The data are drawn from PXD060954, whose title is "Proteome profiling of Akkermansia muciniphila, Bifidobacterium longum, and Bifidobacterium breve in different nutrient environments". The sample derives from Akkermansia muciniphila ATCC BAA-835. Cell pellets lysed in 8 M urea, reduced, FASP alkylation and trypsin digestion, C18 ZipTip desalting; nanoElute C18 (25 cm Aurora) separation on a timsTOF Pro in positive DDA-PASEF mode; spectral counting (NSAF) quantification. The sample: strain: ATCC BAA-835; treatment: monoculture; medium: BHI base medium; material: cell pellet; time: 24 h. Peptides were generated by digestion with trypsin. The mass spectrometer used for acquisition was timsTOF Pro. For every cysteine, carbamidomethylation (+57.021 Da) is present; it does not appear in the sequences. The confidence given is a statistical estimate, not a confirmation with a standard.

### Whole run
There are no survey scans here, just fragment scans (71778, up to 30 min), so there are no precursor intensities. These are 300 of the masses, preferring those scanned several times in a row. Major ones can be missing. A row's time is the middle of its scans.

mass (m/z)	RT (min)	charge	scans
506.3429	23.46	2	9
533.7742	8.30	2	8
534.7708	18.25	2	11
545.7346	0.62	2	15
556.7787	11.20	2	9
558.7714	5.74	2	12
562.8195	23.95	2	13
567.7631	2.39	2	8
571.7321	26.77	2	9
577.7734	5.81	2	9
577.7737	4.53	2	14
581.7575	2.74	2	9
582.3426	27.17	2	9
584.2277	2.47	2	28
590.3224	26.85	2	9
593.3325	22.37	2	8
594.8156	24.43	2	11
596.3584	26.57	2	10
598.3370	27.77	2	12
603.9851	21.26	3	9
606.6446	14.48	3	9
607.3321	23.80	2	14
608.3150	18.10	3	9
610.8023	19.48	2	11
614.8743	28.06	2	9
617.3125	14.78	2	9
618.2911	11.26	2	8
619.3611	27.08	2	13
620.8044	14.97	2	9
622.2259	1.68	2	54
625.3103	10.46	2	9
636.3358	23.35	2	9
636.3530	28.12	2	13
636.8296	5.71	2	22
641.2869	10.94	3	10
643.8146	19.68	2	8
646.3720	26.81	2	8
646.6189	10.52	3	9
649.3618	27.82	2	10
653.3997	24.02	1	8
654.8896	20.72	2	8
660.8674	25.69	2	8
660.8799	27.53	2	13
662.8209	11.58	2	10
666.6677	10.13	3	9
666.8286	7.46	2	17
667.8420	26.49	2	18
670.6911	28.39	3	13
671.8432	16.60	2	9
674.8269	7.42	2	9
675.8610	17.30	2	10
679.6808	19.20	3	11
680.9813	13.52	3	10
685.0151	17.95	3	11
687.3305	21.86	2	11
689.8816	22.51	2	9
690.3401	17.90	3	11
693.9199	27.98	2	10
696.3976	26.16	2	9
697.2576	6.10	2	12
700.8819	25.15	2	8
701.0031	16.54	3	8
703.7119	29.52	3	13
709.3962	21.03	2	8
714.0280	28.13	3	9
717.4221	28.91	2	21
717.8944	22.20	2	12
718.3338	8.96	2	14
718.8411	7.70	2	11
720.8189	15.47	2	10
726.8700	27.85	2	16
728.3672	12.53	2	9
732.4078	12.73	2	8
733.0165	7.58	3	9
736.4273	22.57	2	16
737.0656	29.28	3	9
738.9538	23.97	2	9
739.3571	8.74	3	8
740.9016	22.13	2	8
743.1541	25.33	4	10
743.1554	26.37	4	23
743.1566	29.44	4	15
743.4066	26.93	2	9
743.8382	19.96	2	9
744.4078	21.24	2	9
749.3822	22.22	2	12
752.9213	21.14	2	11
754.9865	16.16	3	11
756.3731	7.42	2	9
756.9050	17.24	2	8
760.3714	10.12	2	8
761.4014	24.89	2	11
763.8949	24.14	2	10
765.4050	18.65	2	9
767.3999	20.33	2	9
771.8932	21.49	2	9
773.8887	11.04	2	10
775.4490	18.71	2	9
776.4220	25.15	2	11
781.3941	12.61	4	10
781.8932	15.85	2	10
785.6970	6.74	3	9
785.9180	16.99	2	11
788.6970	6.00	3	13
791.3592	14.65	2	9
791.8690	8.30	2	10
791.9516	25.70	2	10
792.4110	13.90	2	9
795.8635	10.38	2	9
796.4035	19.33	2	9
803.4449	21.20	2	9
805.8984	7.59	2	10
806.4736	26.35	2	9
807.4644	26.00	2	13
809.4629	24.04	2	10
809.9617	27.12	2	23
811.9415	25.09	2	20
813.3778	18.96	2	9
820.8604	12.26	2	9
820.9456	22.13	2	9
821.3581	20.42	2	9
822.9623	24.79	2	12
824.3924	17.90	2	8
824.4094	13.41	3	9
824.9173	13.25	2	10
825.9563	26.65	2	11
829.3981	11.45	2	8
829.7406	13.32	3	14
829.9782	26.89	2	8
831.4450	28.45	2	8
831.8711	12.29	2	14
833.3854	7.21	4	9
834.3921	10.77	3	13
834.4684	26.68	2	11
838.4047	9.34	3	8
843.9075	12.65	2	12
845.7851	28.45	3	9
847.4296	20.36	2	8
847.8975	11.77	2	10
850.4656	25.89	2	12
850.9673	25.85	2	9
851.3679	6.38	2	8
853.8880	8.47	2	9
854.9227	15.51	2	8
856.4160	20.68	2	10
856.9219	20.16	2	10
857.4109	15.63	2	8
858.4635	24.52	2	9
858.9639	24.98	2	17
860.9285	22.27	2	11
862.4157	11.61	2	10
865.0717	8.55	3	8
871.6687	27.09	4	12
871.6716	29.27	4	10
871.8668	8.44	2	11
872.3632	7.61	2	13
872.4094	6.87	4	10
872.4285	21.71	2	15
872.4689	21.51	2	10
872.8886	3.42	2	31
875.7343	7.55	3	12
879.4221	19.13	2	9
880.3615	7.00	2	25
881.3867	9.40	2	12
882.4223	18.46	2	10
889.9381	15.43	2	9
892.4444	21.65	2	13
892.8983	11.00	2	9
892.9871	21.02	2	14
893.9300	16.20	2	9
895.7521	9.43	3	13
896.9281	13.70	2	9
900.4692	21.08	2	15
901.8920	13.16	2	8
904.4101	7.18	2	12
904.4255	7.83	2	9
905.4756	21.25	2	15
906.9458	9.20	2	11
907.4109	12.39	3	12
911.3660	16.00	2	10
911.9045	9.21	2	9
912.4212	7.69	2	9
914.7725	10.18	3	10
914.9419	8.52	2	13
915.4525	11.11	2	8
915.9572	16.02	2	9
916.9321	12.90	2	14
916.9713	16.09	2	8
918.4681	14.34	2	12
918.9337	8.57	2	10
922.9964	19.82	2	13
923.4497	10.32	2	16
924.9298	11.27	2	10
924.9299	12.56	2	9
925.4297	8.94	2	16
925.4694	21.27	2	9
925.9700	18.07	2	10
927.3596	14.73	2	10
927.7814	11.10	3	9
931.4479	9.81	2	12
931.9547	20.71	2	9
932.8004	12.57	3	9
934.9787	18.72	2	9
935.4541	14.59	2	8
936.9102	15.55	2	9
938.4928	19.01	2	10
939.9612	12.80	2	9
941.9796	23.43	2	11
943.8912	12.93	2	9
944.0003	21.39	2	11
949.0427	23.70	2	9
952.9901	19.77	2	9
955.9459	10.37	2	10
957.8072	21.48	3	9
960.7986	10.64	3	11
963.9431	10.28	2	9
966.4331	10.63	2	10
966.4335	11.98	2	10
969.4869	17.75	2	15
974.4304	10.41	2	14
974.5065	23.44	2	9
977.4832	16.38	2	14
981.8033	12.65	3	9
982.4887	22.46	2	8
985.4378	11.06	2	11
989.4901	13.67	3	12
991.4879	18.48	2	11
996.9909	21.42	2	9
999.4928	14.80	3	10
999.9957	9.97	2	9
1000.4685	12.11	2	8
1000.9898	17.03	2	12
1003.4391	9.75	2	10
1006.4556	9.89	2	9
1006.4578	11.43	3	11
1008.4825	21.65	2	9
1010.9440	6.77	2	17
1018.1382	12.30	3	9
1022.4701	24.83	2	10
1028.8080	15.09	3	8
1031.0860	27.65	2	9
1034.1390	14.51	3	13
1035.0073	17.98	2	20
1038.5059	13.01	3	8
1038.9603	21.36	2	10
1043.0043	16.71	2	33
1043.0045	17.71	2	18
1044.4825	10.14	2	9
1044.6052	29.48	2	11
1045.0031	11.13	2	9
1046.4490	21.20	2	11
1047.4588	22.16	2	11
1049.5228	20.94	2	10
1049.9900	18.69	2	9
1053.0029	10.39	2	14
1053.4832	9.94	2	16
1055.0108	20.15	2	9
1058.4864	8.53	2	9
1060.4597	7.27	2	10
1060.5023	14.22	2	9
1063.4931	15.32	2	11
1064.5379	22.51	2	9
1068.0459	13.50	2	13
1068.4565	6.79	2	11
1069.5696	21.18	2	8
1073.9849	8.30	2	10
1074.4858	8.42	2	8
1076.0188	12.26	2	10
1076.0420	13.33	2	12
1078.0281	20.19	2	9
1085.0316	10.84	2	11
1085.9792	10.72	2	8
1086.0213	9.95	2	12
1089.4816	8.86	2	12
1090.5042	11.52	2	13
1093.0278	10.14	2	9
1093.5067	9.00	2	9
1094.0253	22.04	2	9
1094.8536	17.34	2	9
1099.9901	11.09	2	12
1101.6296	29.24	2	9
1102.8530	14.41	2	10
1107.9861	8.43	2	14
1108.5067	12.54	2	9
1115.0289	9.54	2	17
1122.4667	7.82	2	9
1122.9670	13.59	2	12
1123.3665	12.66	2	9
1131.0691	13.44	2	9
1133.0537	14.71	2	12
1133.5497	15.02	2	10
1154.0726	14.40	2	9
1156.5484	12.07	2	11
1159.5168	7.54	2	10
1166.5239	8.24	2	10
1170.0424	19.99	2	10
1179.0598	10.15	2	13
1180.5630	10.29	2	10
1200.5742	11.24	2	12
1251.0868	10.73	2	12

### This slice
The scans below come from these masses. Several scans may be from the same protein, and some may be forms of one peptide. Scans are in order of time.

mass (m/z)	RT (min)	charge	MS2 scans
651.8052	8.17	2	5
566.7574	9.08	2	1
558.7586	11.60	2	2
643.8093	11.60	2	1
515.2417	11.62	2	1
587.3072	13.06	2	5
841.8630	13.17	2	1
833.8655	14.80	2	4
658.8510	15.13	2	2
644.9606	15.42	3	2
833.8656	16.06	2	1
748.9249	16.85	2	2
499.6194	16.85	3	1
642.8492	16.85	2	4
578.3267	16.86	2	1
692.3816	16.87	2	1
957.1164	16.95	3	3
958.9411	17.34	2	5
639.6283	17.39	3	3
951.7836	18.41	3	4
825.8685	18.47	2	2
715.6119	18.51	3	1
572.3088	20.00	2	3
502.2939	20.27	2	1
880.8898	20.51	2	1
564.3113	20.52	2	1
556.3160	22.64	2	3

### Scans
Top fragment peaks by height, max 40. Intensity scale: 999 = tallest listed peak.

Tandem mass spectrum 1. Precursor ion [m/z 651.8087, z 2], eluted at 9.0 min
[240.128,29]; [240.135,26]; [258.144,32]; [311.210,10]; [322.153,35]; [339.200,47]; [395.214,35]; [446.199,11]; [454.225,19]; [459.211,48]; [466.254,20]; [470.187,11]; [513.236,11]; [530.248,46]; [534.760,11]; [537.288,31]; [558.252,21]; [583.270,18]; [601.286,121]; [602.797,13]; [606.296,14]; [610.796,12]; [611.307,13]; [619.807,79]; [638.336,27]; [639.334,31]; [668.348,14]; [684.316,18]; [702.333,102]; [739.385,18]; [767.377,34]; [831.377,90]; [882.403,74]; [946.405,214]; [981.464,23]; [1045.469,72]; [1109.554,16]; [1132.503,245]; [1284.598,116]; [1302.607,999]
Fragment assignments: y2 322.15 | y3 459.21 | y4 530.25 | y7 831.38 | y8 946.41 | y9 1045.47 | y10 1132.50 | b3 258.14 | b6 601.29 | b7 702.33 | b10 981.46 | y3-CH4SO 395.21 | y4-CH4SO 466.25 | y5-CH4SO 537.29 | y6-CH4SO 638.34 | y7-CH4SO 767.38 | y8-CH4SO 882.40 | y10-NH3++ 558.25 | b3-H2O 240.14 | b4-H2O 339.20 | b5-H2O 454.23 | b6-H2O 583.27 | b7-H2O 684.32 | parent-CH4SO++ 619.81 | parent 1302.61
First choice: GLSVDETAAHM(ox)R
Match probability: 99%

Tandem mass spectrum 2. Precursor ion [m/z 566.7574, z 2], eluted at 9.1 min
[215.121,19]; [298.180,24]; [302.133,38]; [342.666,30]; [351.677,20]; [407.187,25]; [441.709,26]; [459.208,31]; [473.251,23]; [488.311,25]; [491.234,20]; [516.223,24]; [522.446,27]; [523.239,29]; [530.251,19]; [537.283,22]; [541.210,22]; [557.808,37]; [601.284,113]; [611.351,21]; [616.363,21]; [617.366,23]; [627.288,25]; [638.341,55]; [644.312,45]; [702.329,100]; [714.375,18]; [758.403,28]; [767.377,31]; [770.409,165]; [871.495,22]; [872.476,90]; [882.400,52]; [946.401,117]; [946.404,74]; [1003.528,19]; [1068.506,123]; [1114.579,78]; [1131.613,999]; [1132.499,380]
Against scan 1, the neutral mass is about 170.10 Da lighter. The peaks in common include scan 1's y3, y4 and y8.
Fragment assignments: y3 459.21 | y4 530.25 | y5 601.28 | y6 702.33 | y6++ 351.68 | y8 946.40 | y9++ 523.24 | b3 302.13 | y5-CH4SO 537.28 | y6-H2O++ 342.67 | y7-CH4SO 767.38 | y7-H2O++ 407.19 | y8-CH4SO 882.40 | parent 1132.50
First choice: SVDETAAHM(ox)R
Match probability: 95%

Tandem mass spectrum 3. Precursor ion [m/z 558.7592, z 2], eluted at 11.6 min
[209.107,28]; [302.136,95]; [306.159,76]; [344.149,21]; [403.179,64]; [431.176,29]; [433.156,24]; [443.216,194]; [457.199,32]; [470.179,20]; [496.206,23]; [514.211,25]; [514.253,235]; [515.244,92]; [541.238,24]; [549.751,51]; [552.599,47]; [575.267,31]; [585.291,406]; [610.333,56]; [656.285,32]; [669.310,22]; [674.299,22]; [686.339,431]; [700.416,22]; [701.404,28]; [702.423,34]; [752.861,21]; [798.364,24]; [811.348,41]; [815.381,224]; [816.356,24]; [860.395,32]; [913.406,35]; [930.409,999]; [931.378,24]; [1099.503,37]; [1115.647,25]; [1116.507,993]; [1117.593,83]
Compared with scan 2, this peptide measures about 16.00 Da lighter. Recurring here: that scan's b3. Moved by the same mass: scan 2's y3 to 443.22, y4 to 514.25, y5 to 585.29, y6 to 686.34, y8 to 930.41.
Fragment assignments: y2 306.16 | y3 443.22 | y4 514.25 | y5 585.29 | y6 686.34 | y7 815.38 | y8 930.41 | y9++ 515.24 | b3 302.14 | b4 431.18 | b7 674.30 | b8 811.35 | y6-NH3 669.31 | y7-NH3 798.36 | y8-NH3++ 457.20 | b5-H2O 514.21 | b7-H2O 656.29 | a4 403.18 | parent-H2O++ 549.75 | parent 1116.51
First choice: SVDETAAHMR
Match probability: 99%

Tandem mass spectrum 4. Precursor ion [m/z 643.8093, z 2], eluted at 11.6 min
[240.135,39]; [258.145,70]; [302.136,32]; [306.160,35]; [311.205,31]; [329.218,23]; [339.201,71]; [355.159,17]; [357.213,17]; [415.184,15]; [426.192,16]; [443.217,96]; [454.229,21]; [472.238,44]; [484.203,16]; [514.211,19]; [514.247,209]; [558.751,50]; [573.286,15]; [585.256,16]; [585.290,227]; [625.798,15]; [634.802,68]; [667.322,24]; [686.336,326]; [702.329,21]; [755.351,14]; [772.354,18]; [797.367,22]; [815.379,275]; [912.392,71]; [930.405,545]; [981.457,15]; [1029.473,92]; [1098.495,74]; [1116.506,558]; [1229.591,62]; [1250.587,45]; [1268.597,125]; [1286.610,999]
Against scan 1, the neutral mass is about 16.00 Da lighter. Shared peaks include that scan's b3, b7 and b10. Moved by the same mass: scan 1's y2 to 306.16, y3 to 443.22, y4 to 514.25, y7 to 815.38, y8 to 930.41.
Fragment assignments: y2 306.16 | y3 443.22 | y4 514.25 | y5 585.29 | y6 686.34 | y7 815.38 | y8 930.41 | y9 1029.47 | y10 1116.51 | y10++ 558.75 | y11 1229.59 | b3 258.15 | b4 357.21 | b5 472.24 | b7 702.33 | b10 981.46 | y3-NH3 426.19 | y7-H2O 797.37 | y8-H2O 912.39 | y10-H2O 1098.50 | b3-H2O 240.14 | b4-H2O 339.20 | b5-H2O 454.23 | b8-H2O 755.35 | a4 329.22 | parent-H2O++ 634.80 | parent 1286.61 | int SVD 302.14
First choice: GLSVDETAAHMR
Match probability: 99%

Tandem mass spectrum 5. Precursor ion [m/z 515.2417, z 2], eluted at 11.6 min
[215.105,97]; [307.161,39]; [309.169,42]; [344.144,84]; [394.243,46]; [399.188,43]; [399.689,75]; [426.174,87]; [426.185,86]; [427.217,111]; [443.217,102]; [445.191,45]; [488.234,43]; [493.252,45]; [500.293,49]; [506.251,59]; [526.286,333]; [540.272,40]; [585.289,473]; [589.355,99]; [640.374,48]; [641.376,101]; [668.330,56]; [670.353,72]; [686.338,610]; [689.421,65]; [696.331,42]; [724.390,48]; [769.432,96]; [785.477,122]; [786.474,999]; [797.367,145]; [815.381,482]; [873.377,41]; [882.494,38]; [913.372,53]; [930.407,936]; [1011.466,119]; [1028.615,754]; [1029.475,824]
Against scan 3, the neutral mass is about 87.03 Da lighter. Recurring here: scan 3's y3, y5, y6, y7 and y8. Moved by the same mass: scan 3's b3 to 215.11 (b2 here), b4 to 344.14 (b3 here).
Fragment assignments: y3 443.22 | y5 585.29 | y6 686.34 | y7 815.38 | y8 930.41 | b2 215.11 | b3 344.14 | b4 445.19 | y6-H2O 668.33 | y7-H2O 797.37 | y7-H2O++ 399.19 | y8-NH3 913.37 | parent 1029.48
First choice: VDETAAHMR
Match probability: 99%

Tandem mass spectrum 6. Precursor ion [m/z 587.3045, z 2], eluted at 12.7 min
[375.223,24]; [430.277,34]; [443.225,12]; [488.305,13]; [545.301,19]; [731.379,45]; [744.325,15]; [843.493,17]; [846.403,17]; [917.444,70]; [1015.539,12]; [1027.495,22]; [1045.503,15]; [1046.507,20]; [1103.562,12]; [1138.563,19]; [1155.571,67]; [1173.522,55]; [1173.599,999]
Fragment assignments: y4 430.28 | y5 545.30 | y6 731.38 | y7 846.40 | y8 917.44 | y9 1045.50 | b4 443.23 | b6 744.33 | y9-H2O 1027.50 | parent 1173.60 | y9 isotope 1046.51
First choice: KQADWDAALR
Match probability: 99%

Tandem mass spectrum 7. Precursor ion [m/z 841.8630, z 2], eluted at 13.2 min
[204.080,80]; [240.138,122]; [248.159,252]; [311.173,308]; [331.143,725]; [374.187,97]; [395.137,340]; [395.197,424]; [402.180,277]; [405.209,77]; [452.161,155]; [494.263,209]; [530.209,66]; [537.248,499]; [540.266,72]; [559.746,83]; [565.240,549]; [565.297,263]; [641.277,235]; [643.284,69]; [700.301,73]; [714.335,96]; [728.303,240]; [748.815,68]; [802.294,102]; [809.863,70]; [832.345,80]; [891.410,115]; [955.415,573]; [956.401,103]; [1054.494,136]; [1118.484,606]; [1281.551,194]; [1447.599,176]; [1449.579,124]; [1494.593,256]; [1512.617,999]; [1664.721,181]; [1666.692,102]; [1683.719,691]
Fragment assignments: y2 248.16 | y3 395.20 | y4 494.26 | y5 565.30 | y8 955.42 | y9 1118.48 | y9++ 559.75 | y10 1281.55 | y10++ 641.28 | y12 1512.62 | b3 331.14 | b4 402.18 | b5 565.24 | b6 728.30 | y12-H2O 1494.59 | a4 374.19 | a5 537.25 | parent-CH4SO++ 809.86 | int CAY 395.14
First choice: GICAYYDQM(ox)AVM(ox)TK
Match probability: 99%

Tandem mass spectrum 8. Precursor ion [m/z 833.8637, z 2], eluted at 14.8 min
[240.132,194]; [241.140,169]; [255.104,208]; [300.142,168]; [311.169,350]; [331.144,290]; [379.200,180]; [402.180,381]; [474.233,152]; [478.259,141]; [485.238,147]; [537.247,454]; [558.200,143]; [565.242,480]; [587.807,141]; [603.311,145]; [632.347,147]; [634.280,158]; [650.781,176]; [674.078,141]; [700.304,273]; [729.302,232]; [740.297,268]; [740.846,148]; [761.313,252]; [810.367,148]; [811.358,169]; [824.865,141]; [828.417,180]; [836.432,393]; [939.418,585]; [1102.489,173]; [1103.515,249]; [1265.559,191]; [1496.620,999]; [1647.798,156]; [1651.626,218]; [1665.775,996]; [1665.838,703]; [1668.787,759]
Compared with scan 7, this peptide measures about 16.00 Da lighter. Shared peaks include that scan's b3, b4 and b5. Shifted by that mass: scan 7's y3 to 379.20, y8 to 939.42, y9 to 1102.49, y10 to 1265.56, y12 to 1496.62.
Fragment assignments: y3 379.20 | y8 939.42 | y9 1102.49 | y10 1265.56 | y12 1496.62 | b3 331.14 | b4 402.18 | b5 565.24 | y12-NH3++ 740.30 | a5 537.25 | parent-H2O++ 824.87 | int CAYY 558.20
First choice: GICAYYDQM(ox)AVMTK
Match probability: 90%

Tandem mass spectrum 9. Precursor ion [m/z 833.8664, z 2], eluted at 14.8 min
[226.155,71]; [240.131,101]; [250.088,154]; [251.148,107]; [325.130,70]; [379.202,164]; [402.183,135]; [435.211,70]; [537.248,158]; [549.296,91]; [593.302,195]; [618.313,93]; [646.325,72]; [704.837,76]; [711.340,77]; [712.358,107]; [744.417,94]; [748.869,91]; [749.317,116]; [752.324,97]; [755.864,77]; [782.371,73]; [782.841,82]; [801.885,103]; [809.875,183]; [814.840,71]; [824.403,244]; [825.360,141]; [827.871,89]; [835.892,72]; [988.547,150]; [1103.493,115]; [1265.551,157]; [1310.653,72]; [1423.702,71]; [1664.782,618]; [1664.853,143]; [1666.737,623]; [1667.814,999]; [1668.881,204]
Same precursor as scan 8 and at about the same time. The peaks in common include scan 8's b4, y3 and y10.
Fragment assignments: y3 379.20 | y5 549.30 | y7 824.40 | y10 1265.55 | b4 402.18 | parent-NH3++ 825.36 | parent 1666.74
First choice: GICAYYDQM(ox)AVMTK
Match probability: 90%

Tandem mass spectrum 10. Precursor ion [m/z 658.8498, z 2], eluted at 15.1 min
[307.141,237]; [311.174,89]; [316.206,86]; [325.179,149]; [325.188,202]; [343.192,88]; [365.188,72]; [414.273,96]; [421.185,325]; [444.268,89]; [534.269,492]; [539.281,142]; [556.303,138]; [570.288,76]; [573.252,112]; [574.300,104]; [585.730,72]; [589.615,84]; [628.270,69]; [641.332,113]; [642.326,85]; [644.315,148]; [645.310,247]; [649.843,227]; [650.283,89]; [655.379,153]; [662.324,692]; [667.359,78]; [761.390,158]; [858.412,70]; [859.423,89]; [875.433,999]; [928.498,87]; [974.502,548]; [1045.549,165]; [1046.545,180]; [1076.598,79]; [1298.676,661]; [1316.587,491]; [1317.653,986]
Fragment assignments: y2 307.14 | y3 421.19 | y4 534.27 | y5 662.32 | y6 761.39 | y7 875.43 | y8 974.50 | y9 1045.55 | b4 343.19 | b6 556.30 | b7 655.38 | y5-NH3 645.31 | y7-NH3 858.41 | b4-H2O 325.19 | b6-NH3 539.28 | parent-H2O++ 649.84 | y9 isotope 1046.55
First choice: GLTAVNVQLNCK
Match probability: 99%

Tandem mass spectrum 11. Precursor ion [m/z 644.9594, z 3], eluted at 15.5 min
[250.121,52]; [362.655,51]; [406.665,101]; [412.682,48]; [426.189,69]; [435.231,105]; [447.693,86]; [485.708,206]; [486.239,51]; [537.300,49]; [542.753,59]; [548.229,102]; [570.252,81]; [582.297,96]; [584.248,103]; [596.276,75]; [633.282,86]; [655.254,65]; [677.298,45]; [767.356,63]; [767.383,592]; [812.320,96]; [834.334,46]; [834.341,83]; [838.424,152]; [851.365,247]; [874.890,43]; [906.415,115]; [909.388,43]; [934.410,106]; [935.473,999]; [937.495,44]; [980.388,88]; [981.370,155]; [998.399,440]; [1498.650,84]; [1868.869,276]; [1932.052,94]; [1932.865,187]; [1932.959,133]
Fragment assignments: y3 435.23 | y4 582.30 | y6 767.38 | y7 838.42 | y8 935.47 | b5 655.25 | b7 851.37 | b7++ 426.19 | b8 998.40 | b9++ 548.23 | b13 1498.65 | b8-CH4SO 934.41 | b8-H2O 980.39 | parent 1932.87
First choice: WDEHSPVM(ox)PAGQFPYR
Match probability: 90%

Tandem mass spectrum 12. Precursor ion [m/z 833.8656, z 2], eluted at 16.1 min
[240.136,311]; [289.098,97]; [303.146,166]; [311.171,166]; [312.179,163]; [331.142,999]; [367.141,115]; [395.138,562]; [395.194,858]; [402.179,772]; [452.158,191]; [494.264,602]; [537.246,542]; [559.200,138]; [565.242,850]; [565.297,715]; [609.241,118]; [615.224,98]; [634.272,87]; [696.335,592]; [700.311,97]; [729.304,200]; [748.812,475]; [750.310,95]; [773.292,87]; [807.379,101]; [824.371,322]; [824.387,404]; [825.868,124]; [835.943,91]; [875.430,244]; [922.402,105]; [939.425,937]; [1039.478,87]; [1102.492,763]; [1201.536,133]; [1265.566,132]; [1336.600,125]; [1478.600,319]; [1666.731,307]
The same precursor as scan 8. A modification may sit on another residue here, which would move the fragments between the two sites. Recurring here: scan 8's b3, b4, b5, y8 and y9.
Fragment assignments: y3 395.19 | y4 494.26 | y5 565.30 | y6 696.34 | y8 939.43 | y9 1102.49 | y11 1336.60 | y12++ 748.81 | b3 331.14 | b4 402.18 | b5 565.24 | y7-NH3 807.38 | y8-CH4SO 875.43 | y8-NH3 922.40 | y12-H2O 1478.60 | a3 303.15 | a5 537.25 | parent 1666.73 | int CAY 395.14
First choice: GICAYYDQMAVM(ox)TK
Match probability: 99%

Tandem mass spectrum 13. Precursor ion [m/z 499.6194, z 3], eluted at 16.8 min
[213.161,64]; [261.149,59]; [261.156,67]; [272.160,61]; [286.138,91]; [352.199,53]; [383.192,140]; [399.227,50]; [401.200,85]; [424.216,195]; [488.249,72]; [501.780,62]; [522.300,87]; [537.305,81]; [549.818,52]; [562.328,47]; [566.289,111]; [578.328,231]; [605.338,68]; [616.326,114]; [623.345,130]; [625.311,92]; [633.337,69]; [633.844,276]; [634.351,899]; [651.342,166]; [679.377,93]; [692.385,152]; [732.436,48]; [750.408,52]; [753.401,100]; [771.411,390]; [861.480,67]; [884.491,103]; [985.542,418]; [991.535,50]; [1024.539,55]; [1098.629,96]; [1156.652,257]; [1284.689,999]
Fragment assignments: y2 261.16 | y3 424.22 | y4 537.31 | y5 634.35 | y6 771.41 | y7 884.49 | y8 985.54 | y9 1098.63 | y9++ 549.82 | y10++ 578.33 | y11 1284.69 | y12++ 692.39 | b2 213.16 | b4 399.23 | y11-H2O++ 633.84 | int GIT 272.16 | int VEG 286.14 | int TLH 352.20 | int EGIT 401.20 | int PIYN 488.25
First choice: LVEGITLHPIYNK
Match probability: 99%

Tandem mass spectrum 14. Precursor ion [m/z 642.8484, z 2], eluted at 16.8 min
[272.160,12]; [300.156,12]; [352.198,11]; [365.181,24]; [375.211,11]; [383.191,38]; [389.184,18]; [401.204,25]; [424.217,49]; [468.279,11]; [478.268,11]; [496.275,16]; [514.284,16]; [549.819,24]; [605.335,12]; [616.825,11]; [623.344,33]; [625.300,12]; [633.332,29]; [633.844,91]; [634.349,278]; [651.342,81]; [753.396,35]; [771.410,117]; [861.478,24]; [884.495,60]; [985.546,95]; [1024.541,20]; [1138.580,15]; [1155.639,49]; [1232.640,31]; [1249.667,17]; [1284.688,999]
Relative to scan 13, the neutral mass is about 212.15 Da lighter. The peaks in common include that scan's y3, y5, y6, y7, y8 and y9++.
Fragment assignments: y3 424.22 | y5 634.35 | y6 771.41 | y7 884.50 | y8 985.55 | y9++ 549.82 | y10 1155.64 | b3 300.16 | b4 401.20 | b5 514.28 | b6 651.34 | b8 861.48 | b9 1024.54 | b10 1138.58 | b4-H2O 383.19 | b5-H2O 496.28 | b6-H2O 633.33 | a3 272.16 | a6 623.34 | parent-H2O++ 633.84 | parent 1284.69 | int TLH 352.20
First choice: EGITLHPIYNK
Match probability: 99%

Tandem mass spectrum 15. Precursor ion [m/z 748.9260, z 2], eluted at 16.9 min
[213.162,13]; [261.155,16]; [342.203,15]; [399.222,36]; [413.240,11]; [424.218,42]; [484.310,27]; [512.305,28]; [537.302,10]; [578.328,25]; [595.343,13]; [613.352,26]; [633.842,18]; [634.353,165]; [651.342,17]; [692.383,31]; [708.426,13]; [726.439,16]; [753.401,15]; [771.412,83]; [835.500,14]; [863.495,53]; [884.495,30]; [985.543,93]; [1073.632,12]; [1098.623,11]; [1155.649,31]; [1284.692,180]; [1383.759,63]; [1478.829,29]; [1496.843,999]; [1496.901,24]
Same neutral mass as scan 13, at another charge and at about the same time. The peaks in common include that scan's y5, y6, y7, y8, y9, y10++, y11 and y12++.
Fragment assignments: y2 261.16 | y3 424.22 | y4 537.30 | y5 634.35 | y6 771.41 | y7 884.50 | y8 985.54 | y9 1098.62 | y10 1155.65 | y10++ 578.33 | y11 1284.69 | y12 1383.76 | y12++ 692.38 | b2 213.16 | b3 342.20 | b4 399.22 | b5 512.31 | b6 613.35 | b7 726.44 | b8 863.50 | b10 1073.63 | y11-H2O++ 633.84 | b6-H2O 595.34 | b7-H2O 708.43 | a5 484.31 | a8 835.50 | parent 1496.84
First choice: LVEGITLHPIYNK
Match probability: 99%

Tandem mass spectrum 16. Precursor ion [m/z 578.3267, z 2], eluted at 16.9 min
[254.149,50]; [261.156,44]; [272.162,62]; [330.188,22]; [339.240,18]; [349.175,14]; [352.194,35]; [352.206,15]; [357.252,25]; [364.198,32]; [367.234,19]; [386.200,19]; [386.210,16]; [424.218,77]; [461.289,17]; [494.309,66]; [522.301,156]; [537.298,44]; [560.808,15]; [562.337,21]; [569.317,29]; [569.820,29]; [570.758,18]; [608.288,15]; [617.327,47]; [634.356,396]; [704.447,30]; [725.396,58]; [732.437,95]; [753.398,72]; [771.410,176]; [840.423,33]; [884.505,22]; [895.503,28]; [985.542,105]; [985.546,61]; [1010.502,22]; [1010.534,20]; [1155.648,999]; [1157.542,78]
Compared with scan 14, the neutral mass is about 129.04 Da lighter. Shared peaks include scan 14's y3, y5, y6, y7 and y8. Shifted by that mass: scan 14's b4 to 272.16 (b3 here), b6 to 522.30 (b5 here), b8 to 732.44 (b7 here), b9 to 895.50 (b8 here).
Fragment assignments: y2 261.16 | y3 424.22 | y4 537.30 | y5 634.36 | y6 771.41 | y6++ 386.21 | y7 884.51 | y8 985.55 | b3 272.16 | b5 522.30 | b7 732.44 | b8 895.50 | y5-NH3 617.33 | b3-H2O 254.15 | b4-H2O 367.23 | a5 494.31 | a7 704.45 | parent-H2O++ 569.32 | parent-NH3++ 569.82 | parent 1155.65 | int LHPI 461.29
First choice: GITLHPIYNK
Match probability: 99%

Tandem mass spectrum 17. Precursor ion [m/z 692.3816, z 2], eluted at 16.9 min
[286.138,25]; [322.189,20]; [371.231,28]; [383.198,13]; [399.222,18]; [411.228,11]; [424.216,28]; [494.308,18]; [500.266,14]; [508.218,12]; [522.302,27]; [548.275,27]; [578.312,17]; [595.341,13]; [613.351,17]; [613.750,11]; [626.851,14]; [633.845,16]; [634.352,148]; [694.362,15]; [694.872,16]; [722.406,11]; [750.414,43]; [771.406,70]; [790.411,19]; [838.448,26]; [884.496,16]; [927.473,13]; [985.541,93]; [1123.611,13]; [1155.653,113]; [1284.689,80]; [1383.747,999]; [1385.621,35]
Relative to scan 14, the neutral mass is about 99.07 Da heavier. Shared peaks include that scan's y3, y5, y6, y7, y8 and y10. Shifted by that mass: scan 14's b3 to 399.22 (b4 here), b4 to 500.27 (b5 here), b5 to 613.35 (b6 here), b6 to 750.41 (b7 here), b9 to 1123.61 (b10 here).
Fragment assignments: y3 424.22 | y5 634.35 | y6 771.41 | y7 884.50 | y8 985.54 | y10 1155.65 | y11 1284.69 | b3 286.14 | b4 399.22 | b5 500.27 | b6 613.35 | b7 750.41 | b10 1123.61 | y11-H2O++ 633.85 | b6-H2O 595.34 | parent 1383.75
First choice: VEGITLHPIYNK
Match probability: 99%

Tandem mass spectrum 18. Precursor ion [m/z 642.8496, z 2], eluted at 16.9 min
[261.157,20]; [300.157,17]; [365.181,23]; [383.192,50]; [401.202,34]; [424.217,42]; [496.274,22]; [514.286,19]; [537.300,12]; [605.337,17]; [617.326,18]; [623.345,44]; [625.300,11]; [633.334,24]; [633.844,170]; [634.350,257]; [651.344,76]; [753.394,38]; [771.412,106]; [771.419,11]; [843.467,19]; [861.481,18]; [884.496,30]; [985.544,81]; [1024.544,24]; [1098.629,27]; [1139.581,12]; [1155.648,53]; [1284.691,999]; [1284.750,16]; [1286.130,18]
The same precursor as scan 14 and at about the same time. Shared peaks include that scan's b8, b9, y3, y5, y6, y7, y8 and y10.
Fragment assignments: y2 261.16 | y3 424.22 | y4 537.30 | y5 634.35 | y6 771.41 | y7 884.50 | y8 985.54 | y9 1098.63 | y10 1155.65 | b3 300.16 | b4 401.20 | b5 514.29 | b6 651.34 | b8 861.48 | b9 1024.54 | y5-NH3 617.33 | b4-H2O 383.19 | b5-H2O 496.27 | b6-H2O 633.33 | b8-H2O 843.47 | a6 623.35 | parent-H2O++ 633.84 | parent 1284.69
First choice: EGITLHPIYNK
Match probability: 99%

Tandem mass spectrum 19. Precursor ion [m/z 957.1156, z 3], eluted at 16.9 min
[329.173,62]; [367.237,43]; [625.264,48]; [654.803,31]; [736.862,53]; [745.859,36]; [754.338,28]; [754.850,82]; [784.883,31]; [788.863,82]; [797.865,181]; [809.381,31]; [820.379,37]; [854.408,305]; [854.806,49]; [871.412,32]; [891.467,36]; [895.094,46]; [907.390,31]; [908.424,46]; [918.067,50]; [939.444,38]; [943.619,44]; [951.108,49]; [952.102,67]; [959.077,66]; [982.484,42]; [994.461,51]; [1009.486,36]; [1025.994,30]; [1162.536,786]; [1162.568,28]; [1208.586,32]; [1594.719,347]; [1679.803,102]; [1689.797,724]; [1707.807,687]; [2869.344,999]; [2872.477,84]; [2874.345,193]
Fragment assignments: y7 820.38 | y11 1162.54 | y14++ 745.86 | b7 809.38 | b11++ 654.80 | b14 1594.72 | b14++ 797.87 | b15 1707.81 | b15++ 854.41 | b14-H2O++ 788.86 | b15-H2O 1689.80 | a15 1679.80 | parent-H2O+++ 951.11 | parent 2869.34
First choice: ALGYM(ox)EKPCEIAQSIPASSPEDFNAK
Match probability: 85%
Alternatives: other - 15%

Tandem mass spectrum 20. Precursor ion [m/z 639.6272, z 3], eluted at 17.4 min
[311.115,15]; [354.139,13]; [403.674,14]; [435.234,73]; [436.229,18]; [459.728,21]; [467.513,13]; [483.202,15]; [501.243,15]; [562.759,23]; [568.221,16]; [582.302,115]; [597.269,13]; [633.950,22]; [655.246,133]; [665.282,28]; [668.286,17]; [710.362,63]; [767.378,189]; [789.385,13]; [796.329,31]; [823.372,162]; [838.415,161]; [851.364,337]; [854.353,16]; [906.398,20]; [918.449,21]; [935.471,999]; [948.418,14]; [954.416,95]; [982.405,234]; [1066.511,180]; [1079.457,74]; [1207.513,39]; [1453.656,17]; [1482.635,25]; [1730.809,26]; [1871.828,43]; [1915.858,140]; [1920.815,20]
Relative to scan 11, this peptide measures about 16.00 Da lighter. Shared peaks include that scan's b5, b7, y3, y4, y6, y7 and y8. Moved by the same mass: scan 11's b8 to 982.41, b13 to 1482.64.
Fragment assignments: y3 435.23 | y4 582.30 | y5 710.36 | y6 767.38 | y7 838.42 | y8 935.47 | y9 1066.51 | y15 1730.81 | b4 568.22 | b5 655.25 | b7 851.36 | b8 982.41 | b9 1079.46 | b11 1207.51 | b12++ 668.29 | b13 1482.64 | y8-NH3 918.45 | y8-NH3++ 459.73 | a7 823.37 | a8 954.42 | parent-NH3+++ 633.95 | int EHS 354.14 | int PAGQF 501.24
First choice: WDEHSPVMPAGQFPYR
Match probability: 99%

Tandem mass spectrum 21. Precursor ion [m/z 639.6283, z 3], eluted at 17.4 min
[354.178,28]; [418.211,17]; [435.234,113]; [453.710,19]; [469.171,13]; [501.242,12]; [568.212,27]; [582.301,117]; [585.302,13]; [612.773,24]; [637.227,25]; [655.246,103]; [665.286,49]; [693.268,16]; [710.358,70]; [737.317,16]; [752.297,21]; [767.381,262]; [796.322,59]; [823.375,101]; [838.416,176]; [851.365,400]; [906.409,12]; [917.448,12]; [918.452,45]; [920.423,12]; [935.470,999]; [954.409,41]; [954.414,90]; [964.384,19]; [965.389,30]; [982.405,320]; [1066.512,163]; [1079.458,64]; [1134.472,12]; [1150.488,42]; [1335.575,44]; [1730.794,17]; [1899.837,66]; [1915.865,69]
Same precursor as scan 20 and at about the same time. The peaks in common include that scan's y3, y4, y5, y6, y7, y8, y9 and y15.
Fragment assignments: y3 435.23 | y4 582.30 | y5 710.36 | y6 767.38 | y7 838.42 | y8 935.47 | y9 1066.51 | y15 1730.79 | b4 568.21 | b5 655.25 | b6 752.30 | b7 851.37 | b8 982.41 | b9 1079.46 | b10 1150.49 | b12 1335.58 | y3-NH3 418.21 | y8-NH3 918.45 | a7 823.38 | a8 954.41 | int PAGQ 354.18 | int PAGQF 501.24
First choice: WDEHSPVMPAGQFPYR
Match probability: 99%

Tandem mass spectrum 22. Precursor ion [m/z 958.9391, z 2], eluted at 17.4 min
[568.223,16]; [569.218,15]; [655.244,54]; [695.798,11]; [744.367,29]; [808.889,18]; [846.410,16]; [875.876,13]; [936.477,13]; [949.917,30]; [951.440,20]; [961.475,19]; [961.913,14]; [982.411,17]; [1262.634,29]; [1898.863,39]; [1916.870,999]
The same neutral mass as scan 21, at another charge and at about the same time. Recurring here: scan 21's b4, b5 and b8.
Fragment assignments: y11 1262.63 | b4 568.22 | b5 655.24 | b8 982.41 | parent-H2O++ 949.92 | parent 1916.87
First choice: WDEHSPVMPAGQFPYR
Match probability: 60%
Alternatives: other - 40%

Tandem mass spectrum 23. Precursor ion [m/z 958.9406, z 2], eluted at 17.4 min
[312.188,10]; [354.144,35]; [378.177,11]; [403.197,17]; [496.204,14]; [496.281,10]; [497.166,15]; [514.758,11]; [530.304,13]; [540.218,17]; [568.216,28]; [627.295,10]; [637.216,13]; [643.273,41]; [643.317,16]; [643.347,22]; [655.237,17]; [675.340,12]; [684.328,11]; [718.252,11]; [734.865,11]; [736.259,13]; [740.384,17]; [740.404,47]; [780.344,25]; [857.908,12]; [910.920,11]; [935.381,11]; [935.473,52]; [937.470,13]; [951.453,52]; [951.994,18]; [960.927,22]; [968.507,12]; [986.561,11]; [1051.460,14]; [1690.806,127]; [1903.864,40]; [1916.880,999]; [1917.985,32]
The same neutral mass as scan 21, in a different charge state and at about the same time. The peaks in common include that scan's b4, b5 and y8.
Fragment assignments: y8 935.47 | y12++ 675.34 | b4 568.22 | b5 655.24 | y13-H2O++ 734.87 | a4 540.22 | parent 1916.88
First choice: WDEHSPVMPAGQFPYR
Match probability: 60%
Alternatives: other - 40%

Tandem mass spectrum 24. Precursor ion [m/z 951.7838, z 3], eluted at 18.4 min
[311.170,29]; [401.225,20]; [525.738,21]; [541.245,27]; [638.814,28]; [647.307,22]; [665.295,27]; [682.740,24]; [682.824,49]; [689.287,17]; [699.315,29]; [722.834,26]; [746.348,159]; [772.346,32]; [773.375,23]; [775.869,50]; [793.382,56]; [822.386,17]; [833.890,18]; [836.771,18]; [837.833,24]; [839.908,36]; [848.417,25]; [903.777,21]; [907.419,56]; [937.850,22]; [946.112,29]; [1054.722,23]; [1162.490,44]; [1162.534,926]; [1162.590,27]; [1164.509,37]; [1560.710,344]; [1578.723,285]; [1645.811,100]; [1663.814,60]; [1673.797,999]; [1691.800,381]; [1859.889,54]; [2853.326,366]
Fragment assignments: y8 907.42 | y11 1162.53 | b6 665.30 | b7 793.38 | b9++ 525.74 | b13++ 746.35 | b14 1578.72 | b15 1691.80 | b17 1859.89 | b10-NH3 1162.49 | b14-H2O 1560.71 | b15-H2O 1673.80 | a15 1663.81 | parent-NH3+++ 946.11 | parent 2853.33
First choice: ALGYMEKPCEIAQSIPASSPEDFNAK
Match probability: 50%
Alternatives: ALGYMEKPCEIAQSIPASTPEDFNGK - 40%

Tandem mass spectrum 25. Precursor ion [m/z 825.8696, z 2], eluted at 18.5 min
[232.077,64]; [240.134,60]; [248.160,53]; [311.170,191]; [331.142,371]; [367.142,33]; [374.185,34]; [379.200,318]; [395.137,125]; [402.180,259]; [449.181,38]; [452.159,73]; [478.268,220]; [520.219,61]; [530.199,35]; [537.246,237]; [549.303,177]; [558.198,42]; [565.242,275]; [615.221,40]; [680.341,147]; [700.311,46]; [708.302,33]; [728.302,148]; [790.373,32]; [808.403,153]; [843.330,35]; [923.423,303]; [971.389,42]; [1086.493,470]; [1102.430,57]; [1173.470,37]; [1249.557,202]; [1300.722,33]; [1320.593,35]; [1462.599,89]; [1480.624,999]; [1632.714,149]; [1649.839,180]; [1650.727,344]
Against scan 8, the neutral mass is about 15.99 Da lighter. Shared peaks include that scan's b3, b4, b5 and y3. Moved by the same mass: that scan's y8 to 923.42, y9 to 1086.49, y10 to 1249.56, y12 to 1480.62.
Fragment assignments: y2 248.16 | y3 379.20 | y4 478.27 | y5 549.30 | y6 680.34 | y7 808.40 | y8 923.42 | y9 1086.49 | y10 1249.56 | y11 1320.59 | y12 1480.62 | b3 331.14 | b4 402.18 | b5 565.24 | b6 728.30 | b7 843.33 | b8 971.39 | b9 1102.43 | b10 1173.47 | y12-H2O 1462.60 | a4 374.19 | a5 537.25 | a6 700.31 | parent 1650.73 | int CA 232.08 | int CAY 395.14 | int CAYY 558.20
First choice: GICAYYDQMAVMTK
Match probability: 99%

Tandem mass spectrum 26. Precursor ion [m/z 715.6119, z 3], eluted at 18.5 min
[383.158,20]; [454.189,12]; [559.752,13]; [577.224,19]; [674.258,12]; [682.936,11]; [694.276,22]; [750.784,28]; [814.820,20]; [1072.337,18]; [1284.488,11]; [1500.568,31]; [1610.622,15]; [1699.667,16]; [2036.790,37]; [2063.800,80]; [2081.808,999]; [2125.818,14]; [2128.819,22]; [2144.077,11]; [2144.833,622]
Fragment assignments: none
First choice: no confident match

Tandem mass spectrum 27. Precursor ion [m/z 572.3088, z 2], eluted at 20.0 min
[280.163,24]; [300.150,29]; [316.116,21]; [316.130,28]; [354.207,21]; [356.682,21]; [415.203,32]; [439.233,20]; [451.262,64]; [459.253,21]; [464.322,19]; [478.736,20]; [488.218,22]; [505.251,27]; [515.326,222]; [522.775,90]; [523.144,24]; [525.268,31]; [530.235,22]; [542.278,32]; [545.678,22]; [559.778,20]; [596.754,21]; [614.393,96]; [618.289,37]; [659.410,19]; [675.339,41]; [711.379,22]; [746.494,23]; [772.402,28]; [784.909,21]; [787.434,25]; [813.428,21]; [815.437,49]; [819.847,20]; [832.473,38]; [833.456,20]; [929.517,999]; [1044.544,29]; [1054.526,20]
Fragment assignments: y4 515.33 | y5 614.39 | y6 832.47 | y7 929.52 | y8 1044.54 | y8++ 522.78 | b4 530.24 | y6-NH3 815.44 | int PW(diox) 316.13
First choice: VDPW(diox)VNLLR
Match probability: 90%

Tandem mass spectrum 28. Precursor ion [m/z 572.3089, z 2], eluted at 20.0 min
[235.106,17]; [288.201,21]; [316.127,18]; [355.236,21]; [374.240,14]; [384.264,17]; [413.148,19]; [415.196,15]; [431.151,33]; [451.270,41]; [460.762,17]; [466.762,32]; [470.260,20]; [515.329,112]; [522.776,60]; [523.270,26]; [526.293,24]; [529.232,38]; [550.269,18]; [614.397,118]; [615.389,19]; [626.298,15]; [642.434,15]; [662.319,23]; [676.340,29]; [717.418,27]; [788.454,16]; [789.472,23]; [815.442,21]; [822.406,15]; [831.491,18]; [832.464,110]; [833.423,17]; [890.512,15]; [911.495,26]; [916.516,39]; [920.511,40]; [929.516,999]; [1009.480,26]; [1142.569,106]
Same precursor as scan 27 and at about the same time. Shared peaks include that scan's y4, y5, y6, y7 and y8++.
Fragment assignments: y2 288.20 | y4 515.33 | y5 614.40 | y6 832.46 | y7 929.52 | y8++ 522.78 | y3-NH3 384.26 | y6-NH3 815.44 | int PW(diox) 316.13 | int PW(diox)V 415.20 | int DPW(diox) 431.15
First choice: VDPW(diox)VNLLR
Match probability: 90%

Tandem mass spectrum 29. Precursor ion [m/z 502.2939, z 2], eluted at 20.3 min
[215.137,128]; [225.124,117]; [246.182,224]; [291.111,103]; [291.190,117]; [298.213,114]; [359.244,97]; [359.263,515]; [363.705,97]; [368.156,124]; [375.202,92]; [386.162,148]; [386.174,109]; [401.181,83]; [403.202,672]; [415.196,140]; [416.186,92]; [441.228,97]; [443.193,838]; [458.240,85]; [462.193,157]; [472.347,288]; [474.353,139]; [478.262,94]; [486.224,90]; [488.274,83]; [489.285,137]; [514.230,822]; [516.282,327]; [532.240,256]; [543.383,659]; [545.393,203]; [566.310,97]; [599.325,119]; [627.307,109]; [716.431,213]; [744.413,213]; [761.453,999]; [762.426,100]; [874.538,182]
Fragment assignments: y2 246.18 | y3 359.26 | y4 472.35 | y5 543.38 | y6 761.45 | y7 874.54 | b4 532.24 | b2-H2O 225.12 | b3-H2O 443.19 | b4-H2O 514.23 | b5-H2O 627.31 | a2 215.14 | int AII 298.21 | int LW(diox)AI 516.28
First choice: ELW(diox)AIIVK
Match probability: 90%

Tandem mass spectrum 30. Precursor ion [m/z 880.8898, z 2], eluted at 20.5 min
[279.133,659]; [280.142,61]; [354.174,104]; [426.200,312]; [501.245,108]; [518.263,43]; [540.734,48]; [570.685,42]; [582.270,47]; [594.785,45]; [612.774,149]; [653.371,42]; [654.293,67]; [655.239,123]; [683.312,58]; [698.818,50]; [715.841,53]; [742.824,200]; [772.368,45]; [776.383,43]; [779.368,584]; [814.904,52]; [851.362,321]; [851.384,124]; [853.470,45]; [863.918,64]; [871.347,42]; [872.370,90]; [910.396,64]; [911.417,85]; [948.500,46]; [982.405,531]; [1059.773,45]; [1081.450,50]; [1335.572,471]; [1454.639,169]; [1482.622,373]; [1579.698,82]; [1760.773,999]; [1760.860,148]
Relative to scan 20, this peptide measures about 156.09 Da lighter. Recurring here: that scan's b5, b7, b8 and b13. Moved by the same mass: scan 20's y3 to 279.13 (y2 here), y4 to 426.20 (y3 here), y8 to 779.37 (y7 here), y9 to 910.40 (y8 here).
Fragment assignments: y2 279.13 | y3 426.20 | y7 779.37 | y8 910.40 | b5 655.24 | b7 851.36 | b8 982.41 | b12 1335.57 | b13 1482.62 | b14 1579.70 | a13 1454.64 | parent-NH3++ 872.37 | parent 1760.77 | int PAGQ 354.17 | int PAGQF 501.25
First choice: WDEHSPVMPAGQFPY
Match probability: 90%

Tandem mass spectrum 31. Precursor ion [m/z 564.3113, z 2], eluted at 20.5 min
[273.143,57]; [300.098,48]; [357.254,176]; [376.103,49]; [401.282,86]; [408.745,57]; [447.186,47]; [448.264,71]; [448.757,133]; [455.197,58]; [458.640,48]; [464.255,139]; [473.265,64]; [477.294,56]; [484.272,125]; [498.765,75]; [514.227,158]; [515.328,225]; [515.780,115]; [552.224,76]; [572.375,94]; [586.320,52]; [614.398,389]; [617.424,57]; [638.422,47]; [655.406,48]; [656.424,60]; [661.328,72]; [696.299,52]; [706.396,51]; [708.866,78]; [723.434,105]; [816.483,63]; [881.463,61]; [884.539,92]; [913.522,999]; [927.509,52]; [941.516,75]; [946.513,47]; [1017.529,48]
Relative to scan 27, the neutral mass is about 16.00 Da lighter. The peaks in common include scan 27's y4 and y5. Shifted by that mass: that scan's b4 to 514.23, y6 to 816.48, y7 to 913.52.
Fragment assignments: y3 401.28 | y4 515.33 | y5 614.40 | y6 816.48 | y6++ 408.75 | y7 913.52 | b4 514.23 | y7-NH3++ 448.76
First choice: VDPW(ox)VNLLR
Match probability: 75%
Alternatives: other - 25%

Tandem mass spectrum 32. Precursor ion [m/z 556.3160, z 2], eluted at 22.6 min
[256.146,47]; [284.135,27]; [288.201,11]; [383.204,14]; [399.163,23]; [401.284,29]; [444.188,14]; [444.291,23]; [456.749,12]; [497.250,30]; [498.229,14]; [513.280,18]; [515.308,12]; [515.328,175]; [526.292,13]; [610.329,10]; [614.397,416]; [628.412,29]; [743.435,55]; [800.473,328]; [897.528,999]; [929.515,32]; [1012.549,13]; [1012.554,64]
Compared with scan 27, the neutral mass is about 31.99 Da lighter. The peaks in common include scan 27's y4 and y5. Moved by the same mass: scan 27's y6 to 800.47, y7 to 897.53, y8 to 1012.55.
Fragment assignments: y2 288.20 | y3 401.28 | y4 515.33 | y5 614.40 | y6 800.47 | y7 897.53 | y8 1012.55 | b4 498.23 | int PWV 383.20 | int DPW 399.16 | int PWVN 497.25 | int WVNL 513.28 | int PWVNL 610.33
First choice: VDPWVNLLR
Match probability: 99%

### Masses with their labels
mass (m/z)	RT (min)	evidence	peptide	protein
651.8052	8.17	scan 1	GLSVDETAAHM(ox)R	Methylmalonyl-CoA mutase (B2UNS9)
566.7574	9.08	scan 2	SVDETAAHM(ox)R	Methylmalonyl-CoA mutase (B2UNS9)
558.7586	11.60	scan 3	SVDETAAHMR	Methylmalonyl-CoA mutase (B2UNS9)
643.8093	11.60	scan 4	GLSVDETAAHMR	Methylmalonyl-CoA mutase (B2UNS9)
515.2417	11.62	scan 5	VDETAAHMR	Methylmalonyl-CoA mutase (B2UNS9)
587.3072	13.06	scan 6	KQADWDAALR	Methylmalonyl-CoA mutase (B2UNS9)
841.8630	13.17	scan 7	GICAYYDQM(ox)AVM(ox)TK	Methylmalonyl-CoA mutase (B2UNS9)
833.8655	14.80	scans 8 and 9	GICAYYDQM(ox)AVMTK	Methylmalonyl-CoA mutase (B2UNS9)
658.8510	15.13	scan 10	GLTAVNVQLNCK	Methylmalonyl-CoA mutase (B2UNS9)
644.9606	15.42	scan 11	WDEHSPVM(ox)PAGQFPYR	Methylmalonyl-CoA mutase (B2UNS9)
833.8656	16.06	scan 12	GICAYYDQMAVM(ox)TK	Methylmalonyl-CoA mutase (B2UNS9)
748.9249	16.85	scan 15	LVEGITLHPIYNK	Methylmalonyl-CoA mutase (B2UNS9)
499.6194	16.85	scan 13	LVEGITLHPIYNK	Methylmalonyl-CoA mutase (B2UNS9)
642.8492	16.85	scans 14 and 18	EGITLHPIYNK	Methylmalonyl-CoA mutase (B2UNS9)
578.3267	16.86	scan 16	GITLHPIYNK	Methylmalonyl-CoA mutase (B2UNS9)
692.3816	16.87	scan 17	VEGITLHPIYNK	Methylmalonyl-CoA mutase (B2UNS9)
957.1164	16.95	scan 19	ALGYM(ox)EKPCEIAQSIPASSPEDFNAK	Methylmalonyl-CoA mutase (B2UNS9)
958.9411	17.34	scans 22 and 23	WDEHSPVMPAGQFPYR (uncertain)	Methylmalonyl-CoA mutase (B2UNS9), if the peptide is right
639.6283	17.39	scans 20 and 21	WDEHSPVMPAGQFPYR	Methylmalonyl-CoA mutase (B2UNS9)
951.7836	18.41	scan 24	ALGYMEKPCEIAQSIPASSPEDFNAK (only a guess)	Methylmalonyl-CoA mutase (B2UNS9), if the peptide is right
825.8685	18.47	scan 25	GICAYYDQMAVMTK	Methylmalonyl-CoA mutase (B2UNS9)
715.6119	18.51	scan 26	not assigned	-
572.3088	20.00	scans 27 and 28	VDPW(diox)VNLLR	Methylmalonyl-CoA mutase (B2UNS9)
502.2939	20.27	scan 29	ELW(diox)AIIVK	Methylmalonyl-CoA mutase (B2UNS9)
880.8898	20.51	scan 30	WDEHSPVMPAGQFPY	Methylmalonyl-CoA mutase (B2UNS9)
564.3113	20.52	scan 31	VDPW(ox)VNLLR (uncertain)	Methylmalonyl-CoA mutase (B2UNS9), if the peptide is right
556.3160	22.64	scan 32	VDPWVNLLR	Methylmalonyl-CoA mutase (B2UNS9)

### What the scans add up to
- Scans 1, 2, 3, 4, 5, 6, 7, 8, 9, 10, 11, 12, 13, 14, 15, 16, 17, 18, 19, 20, 21, 25, 27, 28, 29, 30 and 32: 15 peptides of Methylmalonyl-CoA mutase (Amuc_1984, B2UNS9). These scans cover residues 46-74, 79-104, 112-123, 130-139, 200-213, 261-272, 293-300 and 325-333 of its 684 residues. Scans 22, 23, 24 and 31 may belong here too.